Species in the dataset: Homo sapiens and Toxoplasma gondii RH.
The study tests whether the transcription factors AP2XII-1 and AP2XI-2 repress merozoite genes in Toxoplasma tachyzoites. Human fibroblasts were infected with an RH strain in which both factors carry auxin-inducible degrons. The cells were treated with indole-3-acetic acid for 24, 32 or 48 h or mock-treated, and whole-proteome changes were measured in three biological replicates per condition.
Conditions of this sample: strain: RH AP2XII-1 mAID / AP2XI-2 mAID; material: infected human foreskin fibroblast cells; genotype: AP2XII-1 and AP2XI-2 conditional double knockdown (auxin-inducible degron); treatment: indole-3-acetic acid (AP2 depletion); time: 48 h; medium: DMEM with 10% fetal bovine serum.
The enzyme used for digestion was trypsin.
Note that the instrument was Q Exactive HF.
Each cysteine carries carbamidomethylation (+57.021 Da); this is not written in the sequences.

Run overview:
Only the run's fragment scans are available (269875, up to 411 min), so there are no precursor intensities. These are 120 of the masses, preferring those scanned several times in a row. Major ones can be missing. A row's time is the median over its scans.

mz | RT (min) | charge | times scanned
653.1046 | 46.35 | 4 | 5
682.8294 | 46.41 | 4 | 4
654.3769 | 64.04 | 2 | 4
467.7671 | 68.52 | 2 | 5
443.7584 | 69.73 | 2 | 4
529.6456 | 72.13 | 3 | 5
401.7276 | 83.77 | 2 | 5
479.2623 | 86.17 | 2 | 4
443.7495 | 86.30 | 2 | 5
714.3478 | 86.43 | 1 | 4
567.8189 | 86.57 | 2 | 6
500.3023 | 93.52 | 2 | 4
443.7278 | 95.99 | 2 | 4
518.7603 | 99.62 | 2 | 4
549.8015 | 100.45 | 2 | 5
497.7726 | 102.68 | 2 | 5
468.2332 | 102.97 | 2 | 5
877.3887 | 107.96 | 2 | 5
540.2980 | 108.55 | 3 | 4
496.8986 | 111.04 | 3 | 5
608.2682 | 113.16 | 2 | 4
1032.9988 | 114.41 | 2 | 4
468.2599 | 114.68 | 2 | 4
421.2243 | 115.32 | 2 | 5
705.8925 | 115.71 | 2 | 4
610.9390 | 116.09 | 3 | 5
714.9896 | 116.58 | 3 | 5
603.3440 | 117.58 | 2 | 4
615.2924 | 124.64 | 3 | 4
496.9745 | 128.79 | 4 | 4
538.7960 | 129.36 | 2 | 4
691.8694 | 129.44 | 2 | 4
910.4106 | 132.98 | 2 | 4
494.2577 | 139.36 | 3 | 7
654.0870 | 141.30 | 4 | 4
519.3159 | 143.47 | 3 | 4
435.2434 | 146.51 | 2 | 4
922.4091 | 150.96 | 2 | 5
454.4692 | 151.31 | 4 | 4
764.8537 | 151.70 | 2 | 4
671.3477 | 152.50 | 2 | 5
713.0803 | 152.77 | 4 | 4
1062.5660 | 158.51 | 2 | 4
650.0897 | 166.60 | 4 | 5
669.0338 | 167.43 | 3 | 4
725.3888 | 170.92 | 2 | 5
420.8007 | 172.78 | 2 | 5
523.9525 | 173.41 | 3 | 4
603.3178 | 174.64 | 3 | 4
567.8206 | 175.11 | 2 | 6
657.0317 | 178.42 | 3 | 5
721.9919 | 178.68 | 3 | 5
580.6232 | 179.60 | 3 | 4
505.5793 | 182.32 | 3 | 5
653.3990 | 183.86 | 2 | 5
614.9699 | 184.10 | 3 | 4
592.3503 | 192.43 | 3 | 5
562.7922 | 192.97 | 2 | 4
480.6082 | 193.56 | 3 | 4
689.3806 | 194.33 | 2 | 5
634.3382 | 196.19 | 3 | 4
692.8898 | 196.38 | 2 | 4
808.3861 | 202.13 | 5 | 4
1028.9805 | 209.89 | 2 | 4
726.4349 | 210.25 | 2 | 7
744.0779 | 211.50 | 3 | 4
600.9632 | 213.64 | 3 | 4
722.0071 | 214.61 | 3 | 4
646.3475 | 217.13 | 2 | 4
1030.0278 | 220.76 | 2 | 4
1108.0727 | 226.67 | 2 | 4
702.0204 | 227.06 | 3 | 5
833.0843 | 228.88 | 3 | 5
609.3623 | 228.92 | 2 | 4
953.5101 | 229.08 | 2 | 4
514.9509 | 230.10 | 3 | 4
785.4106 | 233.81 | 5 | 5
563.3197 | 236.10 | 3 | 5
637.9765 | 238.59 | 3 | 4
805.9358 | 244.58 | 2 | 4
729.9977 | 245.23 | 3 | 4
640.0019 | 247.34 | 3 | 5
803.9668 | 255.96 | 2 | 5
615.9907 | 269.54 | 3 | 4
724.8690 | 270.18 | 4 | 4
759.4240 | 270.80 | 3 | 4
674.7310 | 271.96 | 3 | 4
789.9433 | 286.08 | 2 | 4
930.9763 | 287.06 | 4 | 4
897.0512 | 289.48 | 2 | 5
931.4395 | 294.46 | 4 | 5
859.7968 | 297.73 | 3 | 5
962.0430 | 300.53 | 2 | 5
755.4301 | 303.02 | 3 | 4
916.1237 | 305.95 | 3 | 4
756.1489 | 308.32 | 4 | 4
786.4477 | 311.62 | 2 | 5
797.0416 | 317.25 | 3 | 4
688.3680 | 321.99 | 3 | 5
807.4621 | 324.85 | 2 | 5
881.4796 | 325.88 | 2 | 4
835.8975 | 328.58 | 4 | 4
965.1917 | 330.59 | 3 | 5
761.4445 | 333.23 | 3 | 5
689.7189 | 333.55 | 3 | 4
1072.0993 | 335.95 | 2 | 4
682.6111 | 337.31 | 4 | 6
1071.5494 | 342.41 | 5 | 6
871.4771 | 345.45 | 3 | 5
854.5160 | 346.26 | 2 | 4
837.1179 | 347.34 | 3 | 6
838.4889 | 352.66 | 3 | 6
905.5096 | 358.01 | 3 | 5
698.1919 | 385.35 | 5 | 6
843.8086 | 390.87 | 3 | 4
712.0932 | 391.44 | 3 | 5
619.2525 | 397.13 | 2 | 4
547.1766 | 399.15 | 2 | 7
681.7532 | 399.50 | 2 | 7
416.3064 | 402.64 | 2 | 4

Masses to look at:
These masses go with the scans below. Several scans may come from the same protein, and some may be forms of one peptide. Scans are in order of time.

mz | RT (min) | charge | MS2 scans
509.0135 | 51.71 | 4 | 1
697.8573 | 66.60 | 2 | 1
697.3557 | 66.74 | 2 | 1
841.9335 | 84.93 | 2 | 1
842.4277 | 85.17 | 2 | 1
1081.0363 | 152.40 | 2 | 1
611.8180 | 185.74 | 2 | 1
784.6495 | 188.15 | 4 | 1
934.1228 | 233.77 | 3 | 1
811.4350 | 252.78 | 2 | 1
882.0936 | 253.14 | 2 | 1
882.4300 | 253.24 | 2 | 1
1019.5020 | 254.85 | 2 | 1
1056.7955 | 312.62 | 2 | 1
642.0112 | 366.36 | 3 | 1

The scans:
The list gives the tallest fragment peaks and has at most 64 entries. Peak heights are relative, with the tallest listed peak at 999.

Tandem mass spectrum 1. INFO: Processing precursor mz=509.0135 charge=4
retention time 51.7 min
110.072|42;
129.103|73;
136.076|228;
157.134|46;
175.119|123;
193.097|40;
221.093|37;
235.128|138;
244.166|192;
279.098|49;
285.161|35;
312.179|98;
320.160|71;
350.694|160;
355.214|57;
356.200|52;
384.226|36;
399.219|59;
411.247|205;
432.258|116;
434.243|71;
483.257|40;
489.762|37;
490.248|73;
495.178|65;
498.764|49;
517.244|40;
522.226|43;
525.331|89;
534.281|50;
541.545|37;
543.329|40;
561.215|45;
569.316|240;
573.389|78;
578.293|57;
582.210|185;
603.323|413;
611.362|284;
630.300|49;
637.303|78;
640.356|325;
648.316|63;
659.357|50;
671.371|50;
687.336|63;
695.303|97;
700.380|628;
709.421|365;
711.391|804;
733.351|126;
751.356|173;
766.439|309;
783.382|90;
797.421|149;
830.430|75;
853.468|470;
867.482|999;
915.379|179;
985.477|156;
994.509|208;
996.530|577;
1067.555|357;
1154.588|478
Peptide candidates:
  M(ox)RTEPRPPAPSPPSAAAGAR (0.40)
From: SCRIB overlapping open reading frame protein (SCRIB, C0HLS1, Homo sapiens), if the peptide is right
Assigned peaks:
* 700.380 = y8
* 603.323 = y7
* 350.694 = y8^2+
* 797.421 = y9
* 175.119 = y1
* 830.430 = b16^2+
* 399.219 = y9^2+

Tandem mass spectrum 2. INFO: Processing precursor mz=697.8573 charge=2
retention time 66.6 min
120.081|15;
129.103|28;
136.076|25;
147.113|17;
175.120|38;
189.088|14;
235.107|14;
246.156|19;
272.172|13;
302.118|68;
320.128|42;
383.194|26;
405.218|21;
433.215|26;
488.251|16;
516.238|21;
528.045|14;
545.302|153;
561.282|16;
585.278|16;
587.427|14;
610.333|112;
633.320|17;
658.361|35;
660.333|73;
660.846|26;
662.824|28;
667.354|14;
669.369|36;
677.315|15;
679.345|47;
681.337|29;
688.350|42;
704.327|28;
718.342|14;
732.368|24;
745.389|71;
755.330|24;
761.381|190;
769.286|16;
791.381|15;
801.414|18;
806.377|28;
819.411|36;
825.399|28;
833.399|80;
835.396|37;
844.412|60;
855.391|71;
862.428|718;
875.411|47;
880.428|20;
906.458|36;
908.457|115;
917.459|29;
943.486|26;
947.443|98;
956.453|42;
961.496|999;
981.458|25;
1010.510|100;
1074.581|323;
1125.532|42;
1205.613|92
Peptide candidates:
  TSMIVTTDAVEAR with an M+1 precursor (0.99)
From: ATPase, putative (BN1205_079010, A0A125YQA3, Toxoplasma gondii)
Assigned peaks:
* 961.496 = y9
* 862.428 = y8
* 1074.581 = y10
* 761.381 = y7
* 545.302 = y5
* 1205.613 = y11
* 660.333 = y6
* 302.118 = b3-H2O
* 844.412 = y8-H2O
* 688.350 = prec-H2O^2+
* 320.128 = b3
* 175.120 = y1
* 433.215 = b4
* 943.486 = y9-H2O
* 405.218 = a4
* 246.156 = y2
* 189.088 = b2

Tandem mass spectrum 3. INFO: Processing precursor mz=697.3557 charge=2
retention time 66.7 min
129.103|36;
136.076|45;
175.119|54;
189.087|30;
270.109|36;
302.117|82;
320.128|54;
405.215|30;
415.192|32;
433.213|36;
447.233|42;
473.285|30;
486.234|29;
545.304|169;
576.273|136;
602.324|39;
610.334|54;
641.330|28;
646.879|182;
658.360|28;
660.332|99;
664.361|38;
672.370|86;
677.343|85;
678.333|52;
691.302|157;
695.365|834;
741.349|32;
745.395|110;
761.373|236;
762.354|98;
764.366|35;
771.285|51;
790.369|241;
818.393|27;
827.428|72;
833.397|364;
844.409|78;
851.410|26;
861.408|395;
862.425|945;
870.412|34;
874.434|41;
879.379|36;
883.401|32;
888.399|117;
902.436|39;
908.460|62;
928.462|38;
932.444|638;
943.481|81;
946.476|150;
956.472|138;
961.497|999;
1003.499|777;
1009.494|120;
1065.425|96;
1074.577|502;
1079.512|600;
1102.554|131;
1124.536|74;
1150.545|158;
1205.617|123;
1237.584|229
Peptide candidates:
  TSMIVTTDAVEAR (0.99)
From: ATPase, putative (BN1205_079010, A0A125YQA3, Toxoplasma gondii)
Assigned peaks:
* 961.497 = y9
* 862.425 = y8
* 1074.577 = y10
* 761.373 = y7
* 545.304 = y5
* 1205.617 = y11
* 660.332 = y6
* 302.117 = b3-H2O
* 943.481 = y9-H2O
* 844.409 = y8-H2O
* 175.119 = y1
* 320.128 = b3
* 902.436 = b9-H2O
* 433.213 = b4
* 189.087 = b2
* 405.215 = a4

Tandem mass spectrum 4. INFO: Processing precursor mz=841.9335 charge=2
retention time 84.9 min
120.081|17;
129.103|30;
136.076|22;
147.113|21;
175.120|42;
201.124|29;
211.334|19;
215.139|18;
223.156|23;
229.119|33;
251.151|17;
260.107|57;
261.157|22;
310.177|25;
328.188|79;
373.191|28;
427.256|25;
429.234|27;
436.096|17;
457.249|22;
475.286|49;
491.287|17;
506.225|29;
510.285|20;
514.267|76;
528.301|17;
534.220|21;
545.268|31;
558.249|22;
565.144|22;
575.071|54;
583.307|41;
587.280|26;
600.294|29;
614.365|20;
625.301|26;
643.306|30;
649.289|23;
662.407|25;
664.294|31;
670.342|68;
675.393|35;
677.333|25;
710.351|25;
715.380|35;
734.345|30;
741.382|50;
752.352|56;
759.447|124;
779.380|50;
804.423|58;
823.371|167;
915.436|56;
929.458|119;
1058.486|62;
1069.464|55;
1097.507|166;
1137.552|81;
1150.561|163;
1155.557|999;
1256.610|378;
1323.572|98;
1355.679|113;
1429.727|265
Peptide candidates:
  LDVVTPESTASSTFTK (0.99)
From: DNA methyltransferase 2 (TGVEG_227660, V4ZFW3, Toxoplasma gondii)
Assigned peaks:
* 1155.557 = y11
* 1256.610 = y12
* 929.458 = y9
* 1355.679 = y13
* 1137.552 = y11-H2O
* 328.188 = b3
* 670.342 = y6
* 741.382 = y7
* 583.307 = y5
* 229.119 = b2
* 129.103 = y1-H2O
* 201.124 = a2
* 310.177 = b3-H2O
* 427.256 = b4
* 147.113 = y1
* 120.081 = immonium F
* 528.301 = b5

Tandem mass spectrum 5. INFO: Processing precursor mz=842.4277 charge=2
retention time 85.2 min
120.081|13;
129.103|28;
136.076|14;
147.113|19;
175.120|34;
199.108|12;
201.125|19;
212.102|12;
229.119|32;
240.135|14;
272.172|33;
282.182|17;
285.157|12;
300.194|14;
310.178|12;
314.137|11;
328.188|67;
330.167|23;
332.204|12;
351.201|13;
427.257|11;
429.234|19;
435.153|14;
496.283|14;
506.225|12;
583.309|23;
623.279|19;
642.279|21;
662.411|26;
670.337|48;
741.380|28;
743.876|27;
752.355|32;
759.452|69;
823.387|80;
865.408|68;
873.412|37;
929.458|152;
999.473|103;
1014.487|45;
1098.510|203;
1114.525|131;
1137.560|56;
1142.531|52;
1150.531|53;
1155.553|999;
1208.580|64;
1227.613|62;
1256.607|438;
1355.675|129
Peptide candidates:
  LDVVTPESTASSTFTK with an M+1 precursor (0.99)
From: DNA methyltransferase 2 (TGVEG_227660, V4ZFW3, Toxoplasma gondii)
Assigned peaks:
* 1155.553 = y11
* 1256.607 = y12
* 929.458 = y9
* 1355.675 = y13
* 328.188 = b3
* 670.337 = y6
* 229.119 = b2
* 129.103 = y1-H2O
* 741.380 = y7
* 583.309 = y5
* 147.113 = y1
* 201.125 = a2
* 300.194 = a3
* 496.283 = y4
* 120.081 = immonium F
* 199.108 = internal TP
* 310.178 = b3-H2O
* 314.137 = internal PES
* 427.257 = b4

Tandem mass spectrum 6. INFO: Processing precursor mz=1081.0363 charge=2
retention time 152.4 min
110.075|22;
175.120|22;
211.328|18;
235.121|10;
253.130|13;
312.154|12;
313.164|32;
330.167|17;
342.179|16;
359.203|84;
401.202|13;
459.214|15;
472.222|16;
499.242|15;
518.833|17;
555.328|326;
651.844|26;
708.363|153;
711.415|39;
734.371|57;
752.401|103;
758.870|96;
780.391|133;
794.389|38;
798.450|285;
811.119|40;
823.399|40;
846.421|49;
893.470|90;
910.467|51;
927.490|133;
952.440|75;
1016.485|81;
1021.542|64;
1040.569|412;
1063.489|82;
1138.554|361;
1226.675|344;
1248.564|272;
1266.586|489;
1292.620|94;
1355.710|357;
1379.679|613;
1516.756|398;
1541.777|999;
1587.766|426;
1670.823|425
Peptide candidates:
  LTDLEAHIQSVEDQEYLR with an M+2 precursor (0.98)
From: ATPase, putative (BN1205_079010, A0A125YQA3, Toxoplasma gondii)
Assigned peaks:
* 1379.679 = y11
* 1266.586 = y10
* 1587.766 = y13
* 1516.756 = y12
* 1138.554 = y9
* 1248.564 = y10-H2O
* 708.363 = y5
* 780.391 = b7
* 752.401 = a7
* 758.870 = y12^2+
* 893.470 = b8
* 952.440 = y7
* 1021.542 = b9
* 823.399 = y6
* 794.389 = y13^2+
* 175.120 = y1
* 330.167 = b3
* 312.154 = b3-H2O

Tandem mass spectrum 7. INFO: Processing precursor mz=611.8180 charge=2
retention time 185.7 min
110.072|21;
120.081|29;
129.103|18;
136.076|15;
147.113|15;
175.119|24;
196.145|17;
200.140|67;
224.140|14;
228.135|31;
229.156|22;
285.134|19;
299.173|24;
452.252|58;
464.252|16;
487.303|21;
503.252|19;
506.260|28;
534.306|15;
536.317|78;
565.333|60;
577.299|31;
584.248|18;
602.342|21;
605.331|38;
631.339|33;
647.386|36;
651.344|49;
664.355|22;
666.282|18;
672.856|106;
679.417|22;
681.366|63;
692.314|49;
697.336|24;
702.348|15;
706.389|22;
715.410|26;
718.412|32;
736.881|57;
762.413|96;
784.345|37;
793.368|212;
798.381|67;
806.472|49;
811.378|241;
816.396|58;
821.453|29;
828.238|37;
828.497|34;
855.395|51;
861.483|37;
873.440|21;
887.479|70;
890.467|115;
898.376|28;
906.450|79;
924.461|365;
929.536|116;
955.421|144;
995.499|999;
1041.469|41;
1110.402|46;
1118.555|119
Peptide candidates:
  NIALCDFLTR (0.99)
From: ATPase, putative (BN1205_079010, A0A125YQA3, Toxoplasma gondii)
Assigned peaks:
* 995.499 = y8
* 924.461 = y7
* 811.378 = y6
* 793.368 = y6-H2O
* 906.450 = y7-H2O
* 536.317 = y4
* 200.140 = a2
* 651.344 = y5
* 228.135 = b2
* 120.081 = immonium F
* 175.119 = y1
* 299.173 = b3

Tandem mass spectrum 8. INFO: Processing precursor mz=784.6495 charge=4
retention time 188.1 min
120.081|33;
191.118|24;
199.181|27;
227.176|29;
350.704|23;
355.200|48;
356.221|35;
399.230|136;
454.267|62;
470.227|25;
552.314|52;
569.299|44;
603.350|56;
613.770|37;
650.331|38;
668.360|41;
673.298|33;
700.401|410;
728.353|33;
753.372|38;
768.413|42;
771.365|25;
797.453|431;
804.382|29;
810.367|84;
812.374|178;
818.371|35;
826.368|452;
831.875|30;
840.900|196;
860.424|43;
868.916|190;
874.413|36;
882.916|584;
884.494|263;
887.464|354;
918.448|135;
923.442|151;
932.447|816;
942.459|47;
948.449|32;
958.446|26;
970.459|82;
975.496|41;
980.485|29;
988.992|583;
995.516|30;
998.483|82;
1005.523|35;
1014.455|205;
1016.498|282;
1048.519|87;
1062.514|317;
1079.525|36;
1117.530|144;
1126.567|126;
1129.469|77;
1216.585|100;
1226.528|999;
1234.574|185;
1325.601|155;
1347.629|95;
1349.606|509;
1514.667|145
Peptide candidates:
  SGVDDRPLTSQQDDHLVLFQSPPSLEVR (0.90)
From: ATPase, putative (BN1205_079010, A0A125YQA3, Toxoplasma gondii)
Assigned peaks:
* 932.447 = b17^2+
* 882.916 = b16^2+
* 988.992 = b18^2+
* 826.368 = b15^2+
* 797.453 = y7
* 700.401 = y6
* 1062.514 = b19^2+
* 884.494 = y8
* 923.442 = b9-H2O
* 1514.667 = b14
* 1117.530 = b20-H2O^2+
* 399.230 = y7^2+
* 1126.567 = b20^2+
* 603.350 = y5
* 874.413 = b16-NH3^2+
* 120.081 = immonium F
* 995.516 = y9-NH3
* 980.485 = b18-NH3^2+
* 350.704 = y6^2+
Apparently also in the isolation window: ILEVVDPEKVPDGFCFQEAR [z=3] - b2 227.176, b3 356.221, y5 650.331, y8 1014.455, y9 1129.469, y10 1226.528, y11 1325.601

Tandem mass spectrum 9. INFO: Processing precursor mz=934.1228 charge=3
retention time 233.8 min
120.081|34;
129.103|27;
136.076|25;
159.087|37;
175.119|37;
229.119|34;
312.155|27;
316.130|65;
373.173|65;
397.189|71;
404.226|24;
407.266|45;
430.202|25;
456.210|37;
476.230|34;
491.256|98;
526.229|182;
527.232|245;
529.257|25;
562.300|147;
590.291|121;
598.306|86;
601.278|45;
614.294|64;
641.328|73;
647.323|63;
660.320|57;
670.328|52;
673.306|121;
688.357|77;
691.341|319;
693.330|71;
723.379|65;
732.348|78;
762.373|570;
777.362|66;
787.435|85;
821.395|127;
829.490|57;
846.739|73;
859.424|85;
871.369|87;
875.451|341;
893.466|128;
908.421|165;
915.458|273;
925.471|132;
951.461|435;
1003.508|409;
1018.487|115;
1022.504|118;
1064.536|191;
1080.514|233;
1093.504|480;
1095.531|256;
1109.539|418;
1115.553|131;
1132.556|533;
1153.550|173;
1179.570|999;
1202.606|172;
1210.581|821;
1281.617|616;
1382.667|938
Peptide candidates:
  RAISYGSTDIDLTCIEQLAEASQTR with an M+2 precursor (0.90)
From: ATPase, putative (BN1205_079010, A0A125YQA3, Toxoplasma gondii)
Assigned peaks:
* 1179.570 = b11
* 762.373 = y7
* 1132.556 = y10
* 951.461 = b9
* 1003.508 = y9
* 875.451 = y8
* 691.341 = y6
* 915.458 = y16-H2O^2+
* 1095.531 = y20-H2O^2+
* 1064.536 = b10
* 562.300 = y5
* 1115.553 = y10-NH3
* 590.291 = b11^2+
* 491.256 = y4
* 688.357 = b13-H2O^2+
* 777.362 = b14^2+
* 373.173 = y7-NH3^2+
* 175.119 = y1
* 229.119 = internal DI
* 476.230 = b9^2+
* 136.076 = immonium Y
* 404.226 = y3

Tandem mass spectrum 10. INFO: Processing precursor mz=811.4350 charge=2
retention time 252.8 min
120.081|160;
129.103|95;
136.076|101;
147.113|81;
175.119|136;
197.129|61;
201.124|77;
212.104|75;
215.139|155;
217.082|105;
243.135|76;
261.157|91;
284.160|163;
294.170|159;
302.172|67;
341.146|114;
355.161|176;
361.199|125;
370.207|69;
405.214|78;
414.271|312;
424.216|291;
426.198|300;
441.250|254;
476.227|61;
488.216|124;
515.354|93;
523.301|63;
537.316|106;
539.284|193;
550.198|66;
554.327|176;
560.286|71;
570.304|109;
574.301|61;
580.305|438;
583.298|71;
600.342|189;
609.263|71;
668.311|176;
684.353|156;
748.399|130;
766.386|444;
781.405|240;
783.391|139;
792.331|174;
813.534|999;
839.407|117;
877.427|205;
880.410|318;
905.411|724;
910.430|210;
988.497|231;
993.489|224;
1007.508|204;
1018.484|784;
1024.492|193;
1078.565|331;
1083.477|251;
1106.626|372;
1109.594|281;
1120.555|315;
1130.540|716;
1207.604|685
Peptide candidates:
  STLLEALQWGVYNK (0.98)
From: ATPase, putative (BN1205_079010, A0A125YQA3, Toxoplasma gondii)
Assigned peaks:
* 1207.604 = y10
* 766.386 = y6
* 580.305 = y5
* 1078.565 = y9
* 424.216 = y3
* 877.427 = y7-NH3
* 284.160 = b3-H2O
* 136.076 = immonium Y
* 129.103 = y1-H2O
* 261.157 = y2
* 147.113 = y1
* 302.172 = b3

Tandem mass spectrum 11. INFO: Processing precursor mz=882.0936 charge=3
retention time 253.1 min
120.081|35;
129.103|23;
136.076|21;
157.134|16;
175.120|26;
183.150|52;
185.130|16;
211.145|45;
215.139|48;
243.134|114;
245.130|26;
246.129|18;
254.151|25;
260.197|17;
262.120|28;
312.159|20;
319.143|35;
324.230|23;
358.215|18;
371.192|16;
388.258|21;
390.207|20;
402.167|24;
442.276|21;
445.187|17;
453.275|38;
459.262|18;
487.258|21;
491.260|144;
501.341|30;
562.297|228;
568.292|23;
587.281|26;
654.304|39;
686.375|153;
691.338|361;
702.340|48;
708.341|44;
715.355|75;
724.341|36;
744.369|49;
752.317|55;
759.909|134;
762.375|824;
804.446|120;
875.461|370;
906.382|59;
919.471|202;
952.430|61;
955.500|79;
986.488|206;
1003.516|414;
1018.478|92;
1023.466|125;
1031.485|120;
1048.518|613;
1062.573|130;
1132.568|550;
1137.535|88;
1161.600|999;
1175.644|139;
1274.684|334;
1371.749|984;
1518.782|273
Peptide candidates:
  AISYGSTDIDLTCIEQLAEASQTR with an M+2 precursor (0.90)
From: ATPase, putative (BN1205_079010, A0A125YQA3, Toxoplasma gondii)
Assigned peaks:
* 762.375 = y7
* 1132.568 = y10
* 1003.516 = y9
* 875.461 = y8
* 691.338 = y6
* 562.297 = y5
* 986.488 = y9-NH3
* 491.260 = y4
* 1023.466 = b10
* 744.369 = y7-H2O
* 175.120 = y1
* 254.151 = b3-H2O
* 136.076 = immonium Y
* 246.129 = y4^2+
* 157.134 = a2
* 371.192 = internal IEQ
* 185.130 = b2

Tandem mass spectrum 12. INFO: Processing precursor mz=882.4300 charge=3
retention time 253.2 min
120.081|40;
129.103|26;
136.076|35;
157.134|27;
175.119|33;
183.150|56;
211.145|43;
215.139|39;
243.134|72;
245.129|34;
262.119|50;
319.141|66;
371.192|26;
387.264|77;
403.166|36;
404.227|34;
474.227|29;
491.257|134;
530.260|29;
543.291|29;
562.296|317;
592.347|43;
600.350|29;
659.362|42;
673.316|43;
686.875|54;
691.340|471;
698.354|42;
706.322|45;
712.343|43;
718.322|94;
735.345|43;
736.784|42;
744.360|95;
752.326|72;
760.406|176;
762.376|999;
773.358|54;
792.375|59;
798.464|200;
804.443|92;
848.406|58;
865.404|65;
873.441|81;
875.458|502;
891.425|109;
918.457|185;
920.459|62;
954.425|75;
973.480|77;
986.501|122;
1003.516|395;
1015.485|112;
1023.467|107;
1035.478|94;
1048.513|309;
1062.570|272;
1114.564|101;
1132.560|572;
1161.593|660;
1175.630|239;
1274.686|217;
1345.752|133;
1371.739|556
Peptide candidates:
  AISYGSTDIDLTCIEQLAEASQTR with an M+3 precursor (0.90)
From: ATPase, putative (BN1205_079010, A0A125YQA3, Toxoplasma gondii)
Assigned peaks:
* 762.376 = y7
* 1132.560 = y10
* 875.458 = y8
* 691.340 = y6
* 1003.516 = y9
* 562.296 = y5
* 491.257 = y4
* 986.501 = y9-NH3
* 1023.467 = b10
* 744.360 = y7-H2O
* 243.134 = internal IE
* 215.139 = internal LT
* 403.166 = internal CIE
* 136.076 = immonium Y
* 404.227 = y3
* 175.119 = y1
* 157.134 = a2
* 371.192 = internal IEQ

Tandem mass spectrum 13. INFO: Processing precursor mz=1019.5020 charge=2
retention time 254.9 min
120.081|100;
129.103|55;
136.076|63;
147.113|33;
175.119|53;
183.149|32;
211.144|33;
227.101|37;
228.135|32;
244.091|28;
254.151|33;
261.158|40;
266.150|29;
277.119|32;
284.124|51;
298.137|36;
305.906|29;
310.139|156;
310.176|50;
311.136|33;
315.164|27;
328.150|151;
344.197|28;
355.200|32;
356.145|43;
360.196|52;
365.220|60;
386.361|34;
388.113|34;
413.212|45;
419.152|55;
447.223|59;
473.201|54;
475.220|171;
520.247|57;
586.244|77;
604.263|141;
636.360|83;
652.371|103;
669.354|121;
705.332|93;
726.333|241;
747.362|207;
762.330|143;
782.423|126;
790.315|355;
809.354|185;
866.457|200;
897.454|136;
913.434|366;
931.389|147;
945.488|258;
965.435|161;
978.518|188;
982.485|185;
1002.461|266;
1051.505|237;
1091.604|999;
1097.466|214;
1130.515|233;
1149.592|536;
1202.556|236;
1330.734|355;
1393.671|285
Peptide candidates: no peptide assigned

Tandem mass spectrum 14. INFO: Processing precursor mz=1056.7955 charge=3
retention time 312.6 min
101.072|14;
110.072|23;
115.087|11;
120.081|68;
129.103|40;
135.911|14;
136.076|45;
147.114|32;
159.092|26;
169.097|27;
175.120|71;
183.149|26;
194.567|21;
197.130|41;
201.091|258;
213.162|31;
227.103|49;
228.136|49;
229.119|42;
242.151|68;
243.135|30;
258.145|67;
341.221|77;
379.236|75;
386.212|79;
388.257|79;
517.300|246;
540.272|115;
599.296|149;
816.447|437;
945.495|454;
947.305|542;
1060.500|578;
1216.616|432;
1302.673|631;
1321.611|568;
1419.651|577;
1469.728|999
Peptide candidates: unidentified

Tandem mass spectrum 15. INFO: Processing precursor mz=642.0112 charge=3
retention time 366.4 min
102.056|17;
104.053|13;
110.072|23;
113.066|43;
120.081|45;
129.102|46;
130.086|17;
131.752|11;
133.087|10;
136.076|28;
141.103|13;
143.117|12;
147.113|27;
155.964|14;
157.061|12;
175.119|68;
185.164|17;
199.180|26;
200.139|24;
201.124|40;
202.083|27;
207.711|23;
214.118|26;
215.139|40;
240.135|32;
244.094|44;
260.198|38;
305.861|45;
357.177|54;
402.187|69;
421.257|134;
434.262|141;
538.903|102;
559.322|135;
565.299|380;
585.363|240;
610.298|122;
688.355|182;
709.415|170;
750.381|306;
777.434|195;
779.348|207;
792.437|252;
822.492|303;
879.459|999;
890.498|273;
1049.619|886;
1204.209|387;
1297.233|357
Peptide candidates:
  TLKEILESMSNIMSSIK (0.99)
From: ATPase, putative (BN1205_079010, A0A125YQA3, Toxoplasma gondii)
Assigned peaks:
* 879.459 = y8
* 565.299 = y5
* 792.437 = y7
* 585.363 = b5
* 434.262 = y4
* 129.102 = y1-H2O
* 215.139 = b2
* 260.198 = y2
* 147.113 = y1
* 102.056 = immonium E
* 130.086 = y1-NH3
* 104.053 = immonium M

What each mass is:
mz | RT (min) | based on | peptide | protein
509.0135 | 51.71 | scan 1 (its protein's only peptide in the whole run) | M(ox)RTEPRPPAPSPPSAAAGAR (only a guess) | SCRIB, if the peptide is right (rests on one peptide)
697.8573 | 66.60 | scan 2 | TSMIVTTDAVEAR with an M+1 precursor | ATPase, putative (A0A125YQA3)
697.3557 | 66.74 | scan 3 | TSMIVTTDAVEAR | ATPase, putative (A0A125YQA3)
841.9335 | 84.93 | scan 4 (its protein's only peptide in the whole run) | LDVVTPESTASSTFTK | DNA methyltransferase 2 (V4ZFW3) (rests on one peptide)
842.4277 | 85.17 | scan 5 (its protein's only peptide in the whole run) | LDVVTPESTASSTFTK with an M+1 precursor | DNA methyltransferase 2 (V4ZFW3) (rests on one peptide)
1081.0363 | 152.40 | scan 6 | LTDLEAHIQSVEDQEYLR with an M+2 precursor | ATPase, putative (A0A125YQA3)
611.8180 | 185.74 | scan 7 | NIALCDFLTR | ATPase, putative (A0A125YQA3)
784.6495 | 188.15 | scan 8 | SGVDDRPLTSQQDDHLVLFQSPPSLEVR | ATPase, putative (A0A125YQA3)
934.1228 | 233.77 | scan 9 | RAISYGSTDIDLTCIEQLAEASQTR with an M+2 precursor | ATPase, putative (A0A125YQA3)
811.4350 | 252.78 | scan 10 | STLLEALQWGVYNK | ATPase, putative (A0A125YQA3)
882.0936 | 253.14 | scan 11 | AISYGSTDIDLTCIEQLAEASQTR with an M+2 precursor | ATPase, putative (A0A125YQA3)
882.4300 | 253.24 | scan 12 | AISYGSTDIDLTCIEQLAEASQTR with an M+3 precursor | ATPase, putative (A0A125YQA3)
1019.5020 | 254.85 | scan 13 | unknown | -
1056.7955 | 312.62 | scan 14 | unknown | -
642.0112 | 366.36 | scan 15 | TLKEILESMSNIMSSIK | ATPase, putative (A0A125YQA3)

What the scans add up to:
- Scans 2, 3, 6, 7, 8, 9, 10, 11, 12 and 15: 8 peptides of ATPase, putative (BN1205_079010, A0A125YQA3, Toxoplasma gondii). These scans cover residues 123-132, 173-185, 225-242, 264-291, 321-334, 542-566 and 589-605 of its 656 residues.